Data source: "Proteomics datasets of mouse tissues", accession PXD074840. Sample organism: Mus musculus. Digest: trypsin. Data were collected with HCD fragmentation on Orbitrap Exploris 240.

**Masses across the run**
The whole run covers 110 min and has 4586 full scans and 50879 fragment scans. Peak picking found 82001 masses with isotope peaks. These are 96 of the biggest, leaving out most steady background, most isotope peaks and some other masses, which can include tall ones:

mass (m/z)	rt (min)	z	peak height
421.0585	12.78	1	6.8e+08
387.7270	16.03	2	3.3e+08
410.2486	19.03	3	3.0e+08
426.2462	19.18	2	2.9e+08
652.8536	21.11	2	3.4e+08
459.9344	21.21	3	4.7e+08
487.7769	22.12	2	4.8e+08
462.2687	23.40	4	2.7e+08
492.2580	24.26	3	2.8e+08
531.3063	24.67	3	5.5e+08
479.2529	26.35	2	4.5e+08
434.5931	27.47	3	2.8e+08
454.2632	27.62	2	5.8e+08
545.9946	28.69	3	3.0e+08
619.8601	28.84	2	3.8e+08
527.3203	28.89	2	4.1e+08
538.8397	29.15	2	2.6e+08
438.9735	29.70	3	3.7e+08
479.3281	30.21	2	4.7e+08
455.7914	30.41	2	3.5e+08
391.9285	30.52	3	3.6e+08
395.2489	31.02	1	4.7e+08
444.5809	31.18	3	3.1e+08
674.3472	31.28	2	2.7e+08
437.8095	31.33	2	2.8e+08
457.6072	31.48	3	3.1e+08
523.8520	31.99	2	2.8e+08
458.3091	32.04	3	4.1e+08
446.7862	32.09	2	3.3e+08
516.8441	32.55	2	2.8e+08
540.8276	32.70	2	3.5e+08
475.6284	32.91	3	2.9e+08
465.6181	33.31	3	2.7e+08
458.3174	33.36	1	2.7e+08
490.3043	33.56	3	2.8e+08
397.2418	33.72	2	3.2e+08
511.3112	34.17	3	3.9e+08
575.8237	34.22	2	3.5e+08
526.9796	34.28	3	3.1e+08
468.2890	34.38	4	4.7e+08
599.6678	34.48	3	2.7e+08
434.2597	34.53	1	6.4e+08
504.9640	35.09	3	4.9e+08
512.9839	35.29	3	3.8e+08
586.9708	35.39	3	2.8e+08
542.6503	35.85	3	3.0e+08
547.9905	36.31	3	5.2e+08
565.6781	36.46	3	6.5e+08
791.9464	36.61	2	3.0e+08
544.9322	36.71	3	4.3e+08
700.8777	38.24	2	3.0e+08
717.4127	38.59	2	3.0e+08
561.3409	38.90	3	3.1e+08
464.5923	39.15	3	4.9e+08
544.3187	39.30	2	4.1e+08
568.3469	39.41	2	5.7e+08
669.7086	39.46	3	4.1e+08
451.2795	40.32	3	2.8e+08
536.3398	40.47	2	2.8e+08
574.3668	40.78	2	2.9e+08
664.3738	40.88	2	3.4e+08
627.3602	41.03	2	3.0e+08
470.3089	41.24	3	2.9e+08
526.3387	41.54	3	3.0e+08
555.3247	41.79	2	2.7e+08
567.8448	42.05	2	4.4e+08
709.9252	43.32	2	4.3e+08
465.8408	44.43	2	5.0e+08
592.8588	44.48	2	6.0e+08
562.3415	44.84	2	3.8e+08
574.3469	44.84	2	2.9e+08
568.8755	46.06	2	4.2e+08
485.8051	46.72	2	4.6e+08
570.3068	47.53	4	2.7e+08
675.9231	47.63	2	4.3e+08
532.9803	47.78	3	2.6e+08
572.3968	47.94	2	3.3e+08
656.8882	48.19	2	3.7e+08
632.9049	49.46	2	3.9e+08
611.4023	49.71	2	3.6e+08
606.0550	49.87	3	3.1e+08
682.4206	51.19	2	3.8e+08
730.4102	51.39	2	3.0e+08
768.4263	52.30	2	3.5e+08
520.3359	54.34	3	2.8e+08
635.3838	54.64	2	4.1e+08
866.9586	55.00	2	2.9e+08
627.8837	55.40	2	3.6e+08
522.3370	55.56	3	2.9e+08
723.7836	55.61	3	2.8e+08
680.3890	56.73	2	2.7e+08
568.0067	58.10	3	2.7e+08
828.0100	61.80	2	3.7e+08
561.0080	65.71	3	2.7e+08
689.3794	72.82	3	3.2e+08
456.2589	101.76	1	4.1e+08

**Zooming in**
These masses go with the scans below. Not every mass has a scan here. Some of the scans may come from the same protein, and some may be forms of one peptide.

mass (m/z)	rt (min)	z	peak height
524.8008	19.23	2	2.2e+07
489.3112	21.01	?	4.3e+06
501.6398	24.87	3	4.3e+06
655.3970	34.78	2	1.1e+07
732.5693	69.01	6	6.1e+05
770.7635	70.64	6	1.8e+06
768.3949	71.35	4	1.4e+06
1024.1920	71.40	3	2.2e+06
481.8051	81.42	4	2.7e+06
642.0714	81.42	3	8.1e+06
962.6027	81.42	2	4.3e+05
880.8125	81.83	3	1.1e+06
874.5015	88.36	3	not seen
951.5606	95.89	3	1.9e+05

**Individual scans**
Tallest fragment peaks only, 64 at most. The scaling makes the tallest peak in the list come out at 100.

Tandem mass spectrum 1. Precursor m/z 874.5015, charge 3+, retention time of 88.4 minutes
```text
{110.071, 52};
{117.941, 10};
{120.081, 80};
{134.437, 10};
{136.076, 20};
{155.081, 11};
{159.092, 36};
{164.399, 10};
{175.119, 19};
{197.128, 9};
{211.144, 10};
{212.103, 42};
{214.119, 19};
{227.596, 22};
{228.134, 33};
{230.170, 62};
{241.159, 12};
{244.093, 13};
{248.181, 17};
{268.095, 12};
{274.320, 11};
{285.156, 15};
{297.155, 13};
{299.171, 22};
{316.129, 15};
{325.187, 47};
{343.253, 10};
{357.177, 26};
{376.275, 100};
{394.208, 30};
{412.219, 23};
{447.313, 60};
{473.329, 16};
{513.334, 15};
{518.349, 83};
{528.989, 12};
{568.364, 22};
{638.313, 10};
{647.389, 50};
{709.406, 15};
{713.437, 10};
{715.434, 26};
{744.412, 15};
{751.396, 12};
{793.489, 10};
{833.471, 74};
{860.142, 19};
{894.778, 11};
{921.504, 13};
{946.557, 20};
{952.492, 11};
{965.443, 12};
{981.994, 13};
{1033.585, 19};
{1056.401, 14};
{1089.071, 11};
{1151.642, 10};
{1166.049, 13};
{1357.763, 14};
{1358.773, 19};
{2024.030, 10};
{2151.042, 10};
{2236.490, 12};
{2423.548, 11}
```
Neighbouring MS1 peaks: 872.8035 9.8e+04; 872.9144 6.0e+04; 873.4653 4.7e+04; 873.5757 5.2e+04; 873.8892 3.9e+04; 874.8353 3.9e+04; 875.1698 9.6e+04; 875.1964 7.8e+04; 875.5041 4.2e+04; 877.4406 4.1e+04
Peak labels: 376.275 = y1 +K[TMT6plex], 447.313 = y2 +A, 518.349 = y3 +A, 647.389 = y4 +E, 833.471 = y5 +W, 946.557 = y6 +L, 1033.585 = y7 +S, 1357.763 = y10 +PNL, 228.134 = b2 +LN, 357.177 = b3 +E, 1151.642 = b11, 638.313 = b6-NH3, 751.396 = b7-NH3, 921.504 = b9-NH3, 285.156 = int(AVN), 299.171 = int(IAN), 325.187 = int(IPN), 412.219 = int(PNLS), 159.092 = immonium W, 230.170 = tag ion, 1358.773 = y10 isotope
Best candidate: LNEIANLAVNVIPNLSLWEAAK[TMT6plex], 99%
Source protein: UDP-glucuronosyltransferase 2A3 (Ugt2a3, Q8BWQ1)

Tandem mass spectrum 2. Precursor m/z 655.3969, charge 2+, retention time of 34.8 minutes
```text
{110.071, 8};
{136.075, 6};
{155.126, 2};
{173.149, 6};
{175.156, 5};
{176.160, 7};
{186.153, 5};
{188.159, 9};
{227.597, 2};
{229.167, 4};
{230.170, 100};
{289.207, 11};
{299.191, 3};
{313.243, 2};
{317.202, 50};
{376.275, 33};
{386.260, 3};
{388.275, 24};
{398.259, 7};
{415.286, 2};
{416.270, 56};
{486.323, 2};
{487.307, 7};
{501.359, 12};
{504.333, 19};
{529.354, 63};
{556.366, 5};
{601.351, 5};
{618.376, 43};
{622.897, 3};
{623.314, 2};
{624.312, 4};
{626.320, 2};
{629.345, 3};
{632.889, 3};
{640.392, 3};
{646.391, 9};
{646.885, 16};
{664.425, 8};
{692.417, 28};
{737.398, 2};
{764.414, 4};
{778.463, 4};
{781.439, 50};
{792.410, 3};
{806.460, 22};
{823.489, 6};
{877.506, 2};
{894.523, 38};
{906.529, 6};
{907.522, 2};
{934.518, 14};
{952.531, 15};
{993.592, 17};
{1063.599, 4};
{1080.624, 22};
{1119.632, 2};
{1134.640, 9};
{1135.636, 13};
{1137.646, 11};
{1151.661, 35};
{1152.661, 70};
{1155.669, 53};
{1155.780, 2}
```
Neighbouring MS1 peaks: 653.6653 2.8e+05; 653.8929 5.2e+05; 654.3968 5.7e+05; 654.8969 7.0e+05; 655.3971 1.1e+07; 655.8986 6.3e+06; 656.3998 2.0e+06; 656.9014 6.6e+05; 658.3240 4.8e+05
Peak labels: 376.275 = y1 +K[TMT6plex], 504.333 = y2 +Q, 618.376 = y3 +N, 781.439 = y4 +Y, 894.523 = y5 +L, 993.592 = y6 +V, 317.202 = b1 +[TMT6plex]-S, 416.270 = b2 +V, 529.354 = b3 +L, 692.417 = b4 +Y, 806.460 = b5 +N, 934.518 = b6 +Q, 486.323 = y2-H2O, 487.307 = y2-NH3, 601.351 = y3-NH3, 764.414 = y4-NH3, 398.259 = b2-H2O, 289.207 = a1, 388.275 = a2, 501.359 = a3, 664.425 = a4, 778.463 = a5, 906.529 = a6, 646.391 = precursor-H2O++, 646.885 = precursor-NH3++, 136.075 = immonium Y, 230.170 = tag ion
Best candidate: [TMT6plex]-SVLYNQK[TMT6plex], 99%
Source protein: UDP-glucuronosyltransferase 2A3 (Ugt2a3, Q8BWQ1)

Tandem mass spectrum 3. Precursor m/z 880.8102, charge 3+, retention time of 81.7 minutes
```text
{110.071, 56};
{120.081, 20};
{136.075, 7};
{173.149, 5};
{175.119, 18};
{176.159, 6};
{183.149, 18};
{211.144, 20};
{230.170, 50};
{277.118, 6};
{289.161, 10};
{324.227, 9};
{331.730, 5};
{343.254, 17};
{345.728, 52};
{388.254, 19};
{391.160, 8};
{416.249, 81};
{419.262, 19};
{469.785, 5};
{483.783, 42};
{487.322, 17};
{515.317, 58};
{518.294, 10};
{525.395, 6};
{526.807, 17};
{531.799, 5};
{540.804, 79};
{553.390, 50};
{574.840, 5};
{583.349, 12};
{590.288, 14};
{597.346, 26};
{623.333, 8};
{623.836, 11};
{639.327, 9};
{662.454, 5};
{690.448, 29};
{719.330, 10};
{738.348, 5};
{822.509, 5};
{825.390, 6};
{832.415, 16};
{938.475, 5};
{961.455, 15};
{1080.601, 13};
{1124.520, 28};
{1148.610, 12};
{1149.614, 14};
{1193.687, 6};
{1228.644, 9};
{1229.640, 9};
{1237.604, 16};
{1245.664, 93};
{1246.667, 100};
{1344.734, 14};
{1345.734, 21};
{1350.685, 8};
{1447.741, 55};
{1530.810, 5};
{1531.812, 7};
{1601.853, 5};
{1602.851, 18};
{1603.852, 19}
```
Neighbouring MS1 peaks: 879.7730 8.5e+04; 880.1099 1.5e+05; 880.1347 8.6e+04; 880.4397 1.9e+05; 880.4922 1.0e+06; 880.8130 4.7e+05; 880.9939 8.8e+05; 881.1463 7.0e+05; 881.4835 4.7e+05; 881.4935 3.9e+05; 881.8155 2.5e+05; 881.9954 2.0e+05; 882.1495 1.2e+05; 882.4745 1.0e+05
Peak labels: 175.119 = y1 +R, 289.161 = y2 +N, 590.288 = y5 +TAE, 719.330 = y6 +E, 832.415 = y7 +I, 961.455 = y8 +E, 1124.520 = y9 +Y, 1237.604 = y10 +L, 1350.685 = y11 +L, 1447.741 = y12 +P, 343.254 = b1 +[TMT6plex]-I, 553.390 = b3 +PL, 690.448 = b4 +H, 345.728 = b4++, 419.262 = b5++ +F, 483.783 = b6++ +E, 1080.601 = b7 +N, 540.804 = b7++, 1193.687 = b8 +I, 597.346 = b8++, 531.799 = b7-H2O++, 525.395 = a3, 662.454 = a4, 183.149 = int(PL-CO), 211.144 = int(PL), 277.118 = int(FE), 324.227 = int(IPL), 391.160 = int(FEN), 110.071 = immonium H, 120.081 = immonium F, 136.075 = immonium Y, 230.170 = tag ion
Best candidate: [TMT6plex]-IPLHFENIPLLYEIETAENR, 99%
Source protein: UDP-glucuronosyltransferase 2A3 (Ugt2a3, Q8BWQ1)

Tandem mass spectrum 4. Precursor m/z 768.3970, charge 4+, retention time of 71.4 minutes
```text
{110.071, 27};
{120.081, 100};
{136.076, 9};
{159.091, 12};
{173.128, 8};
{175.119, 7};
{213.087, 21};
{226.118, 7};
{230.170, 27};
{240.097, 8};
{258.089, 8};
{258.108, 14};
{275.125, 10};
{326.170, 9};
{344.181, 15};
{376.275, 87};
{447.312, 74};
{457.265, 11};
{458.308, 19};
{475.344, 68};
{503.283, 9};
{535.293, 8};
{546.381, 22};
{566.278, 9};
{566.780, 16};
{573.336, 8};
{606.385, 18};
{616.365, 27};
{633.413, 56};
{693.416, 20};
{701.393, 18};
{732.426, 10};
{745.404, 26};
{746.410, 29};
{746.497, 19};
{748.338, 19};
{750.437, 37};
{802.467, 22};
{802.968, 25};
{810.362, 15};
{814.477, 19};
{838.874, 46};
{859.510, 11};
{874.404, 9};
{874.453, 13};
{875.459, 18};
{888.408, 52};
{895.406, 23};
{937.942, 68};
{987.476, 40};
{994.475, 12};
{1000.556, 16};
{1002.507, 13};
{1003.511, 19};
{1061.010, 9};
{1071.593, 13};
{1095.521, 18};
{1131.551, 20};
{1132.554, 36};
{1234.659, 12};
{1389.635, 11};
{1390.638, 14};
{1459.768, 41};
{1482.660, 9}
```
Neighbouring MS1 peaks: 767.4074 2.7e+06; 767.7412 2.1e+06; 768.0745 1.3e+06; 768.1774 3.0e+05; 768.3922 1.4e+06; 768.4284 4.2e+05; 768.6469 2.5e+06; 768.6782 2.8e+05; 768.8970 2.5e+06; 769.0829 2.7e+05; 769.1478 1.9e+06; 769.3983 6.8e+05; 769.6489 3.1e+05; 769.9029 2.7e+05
Peak labels: 376.275 = y1 +K[TMT6plex], 475.344 = y2 +V, 606.385 = y3 +M, 693.416 = y4 +S, 750.437 = y5 +G, 748.338 = b4, 895.406 = b5 +F, 994.475 = b6 +V, 1482.660 = b11, 810.362 = b12++ +H, 838.874 = b13++ +G, 888.408 = b14++ +V, 937.942 = b15++ +V, 987.476 = b16++ +V, 1061.010 = b17++ +F, 732.426 = y5-H2O, 1095.521 = b18-H2O++, 110.071 = immonium H, 120.081 = immonium F, 230.170 = tag ion
Best candidate: [TMT6plex]-EMEEFVQSSGEHGVVVFSLGSMVK[TMT6plex], 99%
Source protein: UDP-glucuronosyltransferase 2A3 (Ugt2a3, Q8BWQ1)
Probable co-eluting peptide: [TMT6plex]-SWIEEQEMGSFLSVAK[TMT6plex]/3 at m/z 767.07, with 447.312 = y2, 503.283 = b2, 546.381 = y3, 616.365 = b3, 633.413 = y4, 745.404 = b4, 746.497 = y5, 874.453 = b5, 1002.507 = b6, 1131.551 = b7

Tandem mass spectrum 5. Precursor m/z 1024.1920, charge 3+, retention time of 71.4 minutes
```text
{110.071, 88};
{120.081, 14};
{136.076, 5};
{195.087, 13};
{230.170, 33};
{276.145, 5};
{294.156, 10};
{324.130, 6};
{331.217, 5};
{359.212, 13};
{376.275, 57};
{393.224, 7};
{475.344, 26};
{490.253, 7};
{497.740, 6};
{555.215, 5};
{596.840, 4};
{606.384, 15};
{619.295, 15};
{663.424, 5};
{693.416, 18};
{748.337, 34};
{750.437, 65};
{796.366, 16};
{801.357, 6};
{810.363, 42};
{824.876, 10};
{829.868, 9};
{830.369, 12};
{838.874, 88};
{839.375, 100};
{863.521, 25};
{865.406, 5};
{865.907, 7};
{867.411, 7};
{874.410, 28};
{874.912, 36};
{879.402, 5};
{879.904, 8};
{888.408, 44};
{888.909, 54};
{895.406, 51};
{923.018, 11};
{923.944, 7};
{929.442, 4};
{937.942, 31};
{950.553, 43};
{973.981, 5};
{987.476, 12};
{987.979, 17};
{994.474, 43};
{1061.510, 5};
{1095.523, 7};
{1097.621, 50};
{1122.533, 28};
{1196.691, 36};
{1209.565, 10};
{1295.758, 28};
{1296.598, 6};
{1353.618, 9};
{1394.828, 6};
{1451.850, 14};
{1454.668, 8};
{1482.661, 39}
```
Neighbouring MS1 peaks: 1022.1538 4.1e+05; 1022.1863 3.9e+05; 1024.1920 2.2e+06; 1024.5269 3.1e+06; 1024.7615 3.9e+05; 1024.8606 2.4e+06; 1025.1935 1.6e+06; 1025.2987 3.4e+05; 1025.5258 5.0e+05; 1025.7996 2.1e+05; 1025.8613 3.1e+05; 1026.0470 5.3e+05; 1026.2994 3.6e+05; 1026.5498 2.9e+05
Same neutral mass as scan 4, in a different charge state and at about the same time. Recurring here: scan 4's b14++, b15++, b16++, y1, y2, y3, y4 and y5.
Peak labels: 376.275 = y1 +K[TMT6plex], 475.344 = y2 +V, 606.384 = y3 +M, 693.416 = y4 +S, 750.437 = y5 +G, 863.521 = y6 +L, 950.553 = y7 +S, 1097.621 = y8 +F, 1196.691 = y9 +V, 1295.758 = y10 +V, 1394.828 = y11 +V, 1451.850 = y12 +G, 359.212 = b1 +[TMT6plex]-E, 490.253 = b2 +M, 619.295 = b3 +E, 748.337 = b4 +E, 895.406 = b5 +F, 994.474 = b6 +V, 1122.533 = b7 +Q, 1209.565 = b8 +S, 1296.598 = b9 +S, 1353.618 = b10 +G, 1482.661 = b11 +E, 810.363 = b12++ +H, 838.874 = b13++ +G, 888.408 = b14++ +V, 937.942 = b15++ +V, 987.476 = b16++ +V, 801.357 = b12-H2O++, 829.868 = b13-H2O++, 830.369 = b13-NH3++, 879.402 = b14-H2O++, 1095.523 = b18-H2O++, 331.217 = a1, 867.411 = a5, 1454.668 = a11, 195.087 = int(HG), 294.156 = int(HGV), 324.130 = int(GEH), 393.224 = int(HGVV), 110.071 = immonium H, 120.081 = immonium F, 230.170 = tag ion, 839.375 = b13++ isotope, 879.904 = b14-H2O++ isotope, 888.909 = b14++ isotope, 987.979 = b16++ isotope
Best candidate: [TMT6plex]-EMEEFVQSSGEHGVVVFSLGSMVK[TMT6plex], 99%
Source protein: UDP-glucuronosyltransferase 2A3 (Ugt2a3, Q8BWQ1)

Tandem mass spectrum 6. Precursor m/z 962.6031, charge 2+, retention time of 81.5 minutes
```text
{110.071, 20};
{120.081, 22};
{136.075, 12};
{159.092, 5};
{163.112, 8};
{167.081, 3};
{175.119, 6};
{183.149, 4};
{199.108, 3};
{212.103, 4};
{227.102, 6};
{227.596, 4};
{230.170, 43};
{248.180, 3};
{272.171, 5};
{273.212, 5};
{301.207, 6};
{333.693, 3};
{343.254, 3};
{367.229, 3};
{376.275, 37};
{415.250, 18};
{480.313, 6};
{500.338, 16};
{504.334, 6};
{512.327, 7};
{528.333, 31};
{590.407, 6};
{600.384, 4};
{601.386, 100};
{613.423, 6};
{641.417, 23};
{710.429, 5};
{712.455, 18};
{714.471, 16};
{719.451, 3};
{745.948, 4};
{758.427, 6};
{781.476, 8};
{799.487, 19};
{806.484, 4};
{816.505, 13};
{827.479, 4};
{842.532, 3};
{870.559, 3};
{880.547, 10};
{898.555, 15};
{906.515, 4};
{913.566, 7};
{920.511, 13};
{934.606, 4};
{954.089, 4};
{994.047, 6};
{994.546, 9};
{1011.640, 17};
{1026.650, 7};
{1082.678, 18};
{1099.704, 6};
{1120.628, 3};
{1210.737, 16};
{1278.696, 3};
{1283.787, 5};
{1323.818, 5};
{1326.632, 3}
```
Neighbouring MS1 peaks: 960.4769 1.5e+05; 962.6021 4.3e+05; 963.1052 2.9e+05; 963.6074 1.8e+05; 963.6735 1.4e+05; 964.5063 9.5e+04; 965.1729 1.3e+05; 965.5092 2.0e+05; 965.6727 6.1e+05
Peak labels: 376.275 = y1 +K[TMT6plex], 504.334 = y2 +Q, 601.386 = y3 +P, 714.471 = y4 +I, 842.532 = y5 +Q, 913.566 = y6 +A, 1026.650 = y7 +L, 1283.787 = y10 +ASV, 301.207 = b1 +[TMT6plex]-A, 415.250 = b2 +N, 528.333 = b3 +L, 641.417 = b4 +I, 712.455 = b5 +A, 799.487 = b6 +S, 898.555 = b7 +V, 1011.640 = b8 +L, 1082.678 = b9 +A, 1210.737 = b10 +Q, 1323.818 = b11 +I, 781.476 = b6-H2O, 880.547 = b7-H2O, 273.212 = a1, 500.338 = a3, 613.423 = a4, 870.559 = a7, 954.089 = precursor-NH3++, 230.170 = tag ion
Best candidate: [TMT6plex]-ANLIASVLAQIPQK[TMT6plex], 99%
Source protein: UDP-glucuronosyltransferase 2A3 (Ugt2a3, Q8BWQ1)

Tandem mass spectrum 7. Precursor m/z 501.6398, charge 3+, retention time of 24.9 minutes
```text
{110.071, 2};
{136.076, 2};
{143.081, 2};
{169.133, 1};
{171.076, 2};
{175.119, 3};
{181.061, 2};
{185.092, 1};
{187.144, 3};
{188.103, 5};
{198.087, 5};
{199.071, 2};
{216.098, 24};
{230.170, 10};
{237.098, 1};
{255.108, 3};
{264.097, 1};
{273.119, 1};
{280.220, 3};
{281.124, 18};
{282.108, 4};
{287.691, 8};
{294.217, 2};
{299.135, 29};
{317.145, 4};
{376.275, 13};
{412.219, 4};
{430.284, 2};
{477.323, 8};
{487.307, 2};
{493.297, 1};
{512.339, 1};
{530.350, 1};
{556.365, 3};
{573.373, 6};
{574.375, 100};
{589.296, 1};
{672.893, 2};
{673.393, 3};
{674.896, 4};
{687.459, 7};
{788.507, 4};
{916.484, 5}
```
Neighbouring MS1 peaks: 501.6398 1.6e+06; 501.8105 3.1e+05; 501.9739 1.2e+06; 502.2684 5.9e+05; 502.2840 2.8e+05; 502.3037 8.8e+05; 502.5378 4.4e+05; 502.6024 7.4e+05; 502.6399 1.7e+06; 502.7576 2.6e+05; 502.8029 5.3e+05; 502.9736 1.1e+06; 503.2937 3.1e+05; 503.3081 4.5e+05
Peak labels: 175.119 = y1 +R, 916.484 = y9, 294.217 = b1++ +[TMT6plex]-K[TMT6plex], 230.170 = tag ion
Best candidate: [TMT6plex]-K[TMT6plex]PATLGSNTR, 60%
Source protein: UDP-glucuronosyltransferase 2A3 (Ugt2a3, Q8BWQ1), if the peptide is right

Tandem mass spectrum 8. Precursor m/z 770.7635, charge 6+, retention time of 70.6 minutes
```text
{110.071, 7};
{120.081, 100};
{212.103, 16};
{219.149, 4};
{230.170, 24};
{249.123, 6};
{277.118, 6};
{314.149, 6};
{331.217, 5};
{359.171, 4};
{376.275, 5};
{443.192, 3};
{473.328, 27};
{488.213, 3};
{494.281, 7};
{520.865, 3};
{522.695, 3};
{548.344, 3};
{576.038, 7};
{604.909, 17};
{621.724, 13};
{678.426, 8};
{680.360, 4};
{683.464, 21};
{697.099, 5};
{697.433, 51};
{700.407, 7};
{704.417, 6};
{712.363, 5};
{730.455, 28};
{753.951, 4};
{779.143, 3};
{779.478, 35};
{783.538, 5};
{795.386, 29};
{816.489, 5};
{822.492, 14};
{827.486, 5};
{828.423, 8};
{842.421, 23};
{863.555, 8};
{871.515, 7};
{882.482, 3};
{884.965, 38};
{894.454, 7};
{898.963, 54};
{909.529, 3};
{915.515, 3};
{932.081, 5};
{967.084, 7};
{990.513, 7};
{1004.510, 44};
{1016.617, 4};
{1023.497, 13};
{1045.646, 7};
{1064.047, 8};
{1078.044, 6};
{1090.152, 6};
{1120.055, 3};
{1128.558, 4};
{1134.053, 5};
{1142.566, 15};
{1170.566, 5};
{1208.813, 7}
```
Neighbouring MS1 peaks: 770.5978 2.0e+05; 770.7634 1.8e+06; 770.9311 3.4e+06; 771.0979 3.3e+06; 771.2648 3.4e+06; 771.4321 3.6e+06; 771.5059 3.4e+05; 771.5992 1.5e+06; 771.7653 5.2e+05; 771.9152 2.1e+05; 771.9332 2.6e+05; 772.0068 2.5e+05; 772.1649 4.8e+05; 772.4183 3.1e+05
Peak labels: 376.275 = y1 +K[TMT6plex], 473.328 = y2 +P, 683.464 = y4 +PL, 520.865 = y5++ +K[TMT6plex], 1208.813 = y7 +PA, 604.909 = y7++, 783.538 = y8++ +K[TMT6plex], 522.695 = y8+++, 863.555 = y9++ +C[Carbamidomethyl], 576.038 = y9+++, 932.081 = y10++ +H, 621.724 = y10+++, 678.426 = y12+++ +GL, 1045.646 = y13++ +G, 697.433 = y13+++, 730.455 = y14+++ +V, 779.478 = y15+++ +F, 822.492 = y16+++ +E, 871.515 = y17+++ +F, 909.529 = y18+++ +N, 331.217 = b1 +[TMT6plex]-T, 494.281 = b2 +Y, 680.360 = b3 +W, 795.386 = b4 +D, 894.454 = b5 +V, 1023.497 = b6 +E, 1170.566 = b7 +F, 712.363 = b9++ +PR, 842.421 = b11++ +PY, 898.963 = b12++ +L, 1004.510 = b14++ +PN, 1078.044 = b15++ +F, 1142.566 = b16++ +E, 1134.053 = b16-NH3++, 212.103 = int(PN), 249.123 = int(EF-CO), 277.118 = int(EF), 359.171 = int(PNF), 488.213 = int(PNFE), 110.071 = immonium H, 120.081 = immonium F, 230.170 = tag ion
Best candidate: [TMT6plex]-TYWDVEFPRPYLPNFEFVGGLHC[Carbamidomethyl]K[TMT6plex]PAK[TMT6plex]PLPK[TMT6plex], 99%
Source protein: UDP-glucuronosyltransferase 2A3 (Ugt2a3, Q8BWQ1)

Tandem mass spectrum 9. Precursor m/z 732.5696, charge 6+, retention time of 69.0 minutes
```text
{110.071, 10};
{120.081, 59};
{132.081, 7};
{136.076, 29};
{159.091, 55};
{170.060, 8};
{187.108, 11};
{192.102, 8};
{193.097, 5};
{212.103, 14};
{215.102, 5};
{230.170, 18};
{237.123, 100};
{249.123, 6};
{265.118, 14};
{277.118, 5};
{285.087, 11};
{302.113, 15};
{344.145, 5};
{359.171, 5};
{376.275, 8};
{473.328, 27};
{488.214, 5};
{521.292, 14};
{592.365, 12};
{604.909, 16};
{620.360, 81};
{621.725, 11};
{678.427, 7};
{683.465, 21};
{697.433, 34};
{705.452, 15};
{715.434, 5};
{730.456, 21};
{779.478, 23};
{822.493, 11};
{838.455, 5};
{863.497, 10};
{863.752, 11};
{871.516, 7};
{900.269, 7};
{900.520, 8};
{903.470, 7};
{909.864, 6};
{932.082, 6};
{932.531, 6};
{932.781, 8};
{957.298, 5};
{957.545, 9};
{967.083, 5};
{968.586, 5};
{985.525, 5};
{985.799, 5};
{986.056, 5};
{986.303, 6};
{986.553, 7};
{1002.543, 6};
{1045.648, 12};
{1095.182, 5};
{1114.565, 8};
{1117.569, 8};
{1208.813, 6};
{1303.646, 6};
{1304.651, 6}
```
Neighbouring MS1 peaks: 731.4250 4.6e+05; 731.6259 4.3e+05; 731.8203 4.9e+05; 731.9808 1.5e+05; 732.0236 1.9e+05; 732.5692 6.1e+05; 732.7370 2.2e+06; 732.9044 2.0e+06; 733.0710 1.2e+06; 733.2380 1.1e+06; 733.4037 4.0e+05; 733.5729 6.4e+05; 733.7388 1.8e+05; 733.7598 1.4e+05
Relative to scan 8, this peptide measures about 229.16 Da lighter. Recurring here: scan 8's y10+++, y12+++, y13++, y13+++, y14+++, y15+++, y16+++ and y17+++. Moved by the same mass: that scan's b2 to 265.118.
Peak labels: 376.275 = y1 +K[TMT6plex], 473.328 = y2 +P, 683.465 = y4 +PL, 1208.813 = y7 +PAK[TMT6plex], 604.909 = y7++, 932.082 = y10++ +HC[Carbamidomethyl]K[TMT6plex], 621.725 = y10+++, 678.427 = y12+++ +GL, 1045.648 = y13++ +G, 697.433 = y13+++, 1095.182 = y14++ +V, 730.456 = y14+++, 779.478 = y15+++ +F, 822.493 = y16+++ +E, 871.516 = y17+++ +F, 265.118 = b2 +TY, 1117.569 = b26+++, 237.123 = a2, 187.108 = int(DV-CO), 212.103 = int(PN), 215.102 = int(DV), 249.123 = int(EF-CO), 277.118 = int(EF), 302.113 = int(WD), 344.145 = int(DVE), 359.171 = int(PNF), 488.214 = int(PNFE), 110.071 = immonium H, 120.081 = immonium F, 136.076 = immonium Y, 159.091 = immonium W, 230.170 = tag ion
Best candidate: TYWDVEFPRPYLPNFEFVGGLHC[Carbamidomethyl]K[TMT6plex]PAK[TMT6plex]PLPK[TMT6plex], 90%
Source protein: UDP-glucuronosyltransferase 2A3 (Ugt2a3, Q8BWQ1)

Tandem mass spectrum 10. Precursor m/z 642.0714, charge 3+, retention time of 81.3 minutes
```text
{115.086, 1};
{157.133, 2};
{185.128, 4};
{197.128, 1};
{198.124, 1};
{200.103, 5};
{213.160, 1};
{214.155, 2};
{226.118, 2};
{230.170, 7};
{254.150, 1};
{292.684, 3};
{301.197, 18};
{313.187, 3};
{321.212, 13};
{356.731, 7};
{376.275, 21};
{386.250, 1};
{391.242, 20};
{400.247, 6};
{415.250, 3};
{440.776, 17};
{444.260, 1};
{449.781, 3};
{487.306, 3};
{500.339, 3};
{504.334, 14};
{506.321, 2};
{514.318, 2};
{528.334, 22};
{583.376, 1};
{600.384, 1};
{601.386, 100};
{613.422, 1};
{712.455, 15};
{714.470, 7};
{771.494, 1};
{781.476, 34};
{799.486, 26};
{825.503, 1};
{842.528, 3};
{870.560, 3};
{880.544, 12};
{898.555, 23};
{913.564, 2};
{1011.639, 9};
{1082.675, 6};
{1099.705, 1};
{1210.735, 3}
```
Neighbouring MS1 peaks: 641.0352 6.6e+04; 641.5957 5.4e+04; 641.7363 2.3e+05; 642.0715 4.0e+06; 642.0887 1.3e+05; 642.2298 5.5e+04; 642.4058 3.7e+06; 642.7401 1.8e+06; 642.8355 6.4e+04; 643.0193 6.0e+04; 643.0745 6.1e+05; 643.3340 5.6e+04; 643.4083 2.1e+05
The same neutral mass as scan 6, in a different charge state and at about the same time. The peaks in common include that scan's b9, b10, y1, y2, y3, y4, y5 and y6.
Peak labels: 376.275 = y1 +K[TMT6plex], 504.334 = y2 +Q, 601.386 = y3 +P, 301.197 = y3++, 714.470 = y4 +I, 842.528 = y5 +Q, 913.564 = y6 +A, 415.250 = b2 +[TMT6plex]-AN, 528.334 = b3 +L, 712.455 = b5 +IA, 799.486 = b6 +S, 898.555 = b7 +V, 1011.639 = b8 +L, 1082.675 = b9 +A, 1210.735 = b10 +Q, 487.306 = y2-NH3, 583.376 = y3-H2O, 292.684 = y3-NH3++, 825.503 = y5-NH3, 781.476 = b6-H2O, 880.544 = b7-H2O, 500.339 = a3, 771.494 = a6, 870.560 = a7, 157.133 = int(IA-CO), 185.128 = int(IA), 198.124 = int(PQ-CO), 200.103 = int(AQ), 213.160 = int(VL), 226.118 = int(PQ), 313.187 = int(LAQ), 230.170 = tag ion
Best candidate: [TMT6plex]-ANLIASVLAQIPQK[TMT6plex], 99%
Source protein: UDP-glucuronosyltransferase 2A3 (Ugt2a3, Q8BWQ1)

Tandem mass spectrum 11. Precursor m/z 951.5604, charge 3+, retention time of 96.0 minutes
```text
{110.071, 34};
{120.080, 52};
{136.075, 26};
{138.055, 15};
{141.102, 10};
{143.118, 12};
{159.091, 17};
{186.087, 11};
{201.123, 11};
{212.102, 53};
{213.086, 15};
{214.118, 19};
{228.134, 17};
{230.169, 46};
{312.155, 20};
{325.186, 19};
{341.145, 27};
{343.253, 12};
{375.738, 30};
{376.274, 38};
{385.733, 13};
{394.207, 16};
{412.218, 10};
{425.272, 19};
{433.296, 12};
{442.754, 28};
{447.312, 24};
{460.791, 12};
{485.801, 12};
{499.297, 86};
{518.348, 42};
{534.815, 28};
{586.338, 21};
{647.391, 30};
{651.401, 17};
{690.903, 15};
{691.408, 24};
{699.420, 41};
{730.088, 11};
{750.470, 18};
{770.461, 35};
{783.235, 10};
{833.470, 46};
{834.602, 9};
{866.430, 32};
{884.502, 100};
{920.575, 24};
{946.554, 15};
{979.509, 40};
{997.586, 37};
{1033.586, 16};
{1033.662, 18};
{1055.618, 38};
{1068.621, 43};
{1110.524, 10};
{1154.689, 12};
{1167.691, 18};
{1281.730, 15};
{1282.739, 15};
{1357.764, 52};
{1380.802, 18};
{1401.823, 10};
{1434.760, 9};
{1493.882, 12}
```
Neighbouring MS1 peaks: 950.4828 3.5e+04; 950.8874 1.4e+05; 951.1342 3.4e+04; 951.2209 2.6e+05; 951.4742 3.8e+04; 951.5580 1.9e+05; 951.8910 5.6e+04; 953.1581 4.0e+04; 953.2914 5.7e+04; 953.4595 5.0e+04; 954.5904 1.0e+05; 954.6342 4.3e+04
Peak labels: 376.274 = y1 +K[TMT6plex], 447.312 = y2 +A, 518.348 = y3 +A, 647.391 = y4 +E, 833.470 = y5 +W, 946.554 = y6 +L, 1033.586 = y7 +S, 1357.764 = y10 +PNL, 343.253 = b1 +[TMT6plex]-L, 586.338 = b3 +NE, 699.420 = b4 +I, 770.461 = b5 +A, 884.502 = b6 +N, 997.586 = b7 +L, 1068.621 = b8 +A, 1167.691 = b9 +V, 1281.730 = b10 +N, 1380.802 = b11 +V, 1493.882 = b12 +I, 325.186 = int(IPN), 412.218 = int(PNLS), 159.091 = immonium W, 230.169 = tag ion, 1282.739 = b10 isotope
Best candidate: [TMT6plex]-LNEIANLAVNVIPNLSLWEAAK[TMT6plex] isolated at M+2, 99%
Source protein: UDP-glucuronosyltransferase 2A3 (Ugt2a3, Q8BWQ1)

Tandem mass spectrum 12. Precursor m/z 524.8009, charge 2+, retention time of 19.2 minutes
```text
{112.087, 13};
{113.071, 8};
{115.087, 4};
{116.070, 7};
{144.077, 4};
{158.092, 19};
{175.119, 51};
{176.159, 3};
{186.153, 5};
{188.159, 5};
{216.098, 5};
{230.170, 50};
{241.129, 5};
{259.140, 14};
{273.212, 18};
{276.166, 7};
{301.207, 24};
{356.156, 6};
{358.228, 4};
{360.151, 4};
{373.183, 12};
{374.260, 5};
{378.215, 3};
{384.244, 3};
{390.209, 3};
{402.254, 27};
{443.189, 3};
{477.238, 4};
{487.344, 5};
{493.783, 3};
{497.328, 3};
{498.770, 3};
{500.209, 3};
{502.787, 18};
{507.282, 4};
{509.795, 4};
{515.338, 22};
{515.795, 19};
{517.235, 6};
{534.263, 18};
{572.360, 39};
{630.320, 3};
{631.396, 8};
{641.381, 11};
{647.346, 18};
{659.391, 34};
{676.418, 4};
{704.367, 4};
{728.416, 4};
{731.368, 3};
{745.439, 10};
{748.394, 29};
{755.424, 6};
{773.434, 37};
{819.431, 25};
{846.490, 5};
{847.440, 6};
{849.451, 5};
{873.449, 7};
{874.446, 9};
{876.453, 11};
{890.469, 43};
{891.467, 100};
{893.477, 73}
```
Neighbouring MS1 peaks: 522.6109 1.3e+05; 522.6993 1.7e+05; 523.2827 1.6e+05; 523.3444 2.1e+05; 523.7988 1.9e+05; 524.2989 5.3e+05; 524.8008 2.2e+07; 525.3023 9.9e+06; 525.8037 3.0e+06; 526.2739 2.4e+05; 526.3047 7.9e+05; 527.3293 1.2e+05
Peak labels: 175.119 = y1 +R, 276.166 = y2 +T, 390.209 = y3 +N, 477.238 = y4 +S, 534.263 = y5 +G, 647.346 = y6 +L, 748.394 = y7 +T, 301.207 = b1 +[TMT6plex]-A, 402.254 = b2 +T, 515.338 = b3 +L, 572.360 = b4 +G, 659.391 = b5 +S, 773.434 = b6 +N, 158.092 = y1-NH3, 259.140 = y2-NH3, 373.183 = y3-NH3, 517.235 = y5-NH3, 630.320 = y6-NH3, 731.368 = y7-NH3, 384.244 = b2-H2O, 497.328 = b3-H2O, 641.381 = b5-H2O, 755.424 = b6-H2O, 273.212 = a1, 374.260 = a2, 487.344 = a3, 631.396 = a5, 745.439 = a6, 515.795 = precursor-H2O++, 216.098 = int(NT), 360.151 = int(GSNT), 112.087 = immonium R-NH3, 230.170 = tag ion
Best candidate: [TMT6plex]-ATLGSNTR, 99%
Source protein: UDP-glucuronosyltransferase 2A3 (Ugt2a3, Q8BWQ1)

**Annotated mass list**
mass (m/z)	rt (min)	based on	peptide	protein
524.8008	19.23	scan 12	[TMT6plex]-ATLGSNTR	Ugt2a3
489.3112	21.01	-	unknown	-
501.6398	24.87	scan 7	[TMT6plex]-K[TMT6plex]PATLGSNTR (uncertain)	Ugt2a3, if the peptide is right
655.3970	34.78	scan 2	[TMT6plex]-SVLYNQK[TMT6plex]	Ugt2a3
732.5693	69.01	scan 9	TYWDVEFPRPYLPNFEFVGGLHC[Carbamidomethyl]K[TMT6plex]PAK[TMT6plex]PLPK[TMT6plex]	Ugt2a3
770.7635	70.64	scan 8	[TMT6plex]-TYWDVEFPRPYLPNFEFVGGLHC[Carbamidomethyl]K[TMT6plex]PAK[TMT6plex]PLPK[TMT6plex]	Ugt2a3
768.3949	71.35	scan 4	[TMT6plex]-EMEEFVQSSGEHGVVVFSLGSMVK[TMT6plex]	Ugt2a3
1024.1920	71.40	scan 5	[TMT6plex]-EMEEFVQSSGEHGVVVFSLGSMVK[TMT6plex]	Ugt2a3
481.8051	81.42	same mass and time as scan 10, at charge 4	[TMT6plex]-ANLIASVLAQIPQK[TMT6plex]	Ugt2a3
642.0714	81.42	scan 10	[TMT6plex]-ANLIASVLAQIPQK[TMT6plex]	Ugt2a3
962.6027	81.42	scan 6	[TMT6plex]-ANLIASVLAQIPQK[TMT6plex]	Ugt2a3
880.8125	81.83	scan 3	[TMT6plex]-IPLHFENIPLLYEIETAENR	Ugt2a3
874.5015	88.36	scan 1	LNEIANLAVNVIPNLSLWEAAK[TMT6plex]	Ugt2a3
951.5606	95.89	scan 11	[TMT6plex]-LNEIANLAVNVIPNLSLWEAAK[TMT6plex] isolated at M+2	Ugt2a3

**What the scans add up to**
- Scans 1, 2, 3, 4, 5, 6, 8, 9, 10, 11 and 12: 7 peptides of UDP-glucuronosyltransferase 2A3 (Ugt2a3, Q8BWQ1). These scans cover residues 69-110, 129-135, 260-314, 321-334 and 345-352 of its 534 residues. Scan 7 may belong here too.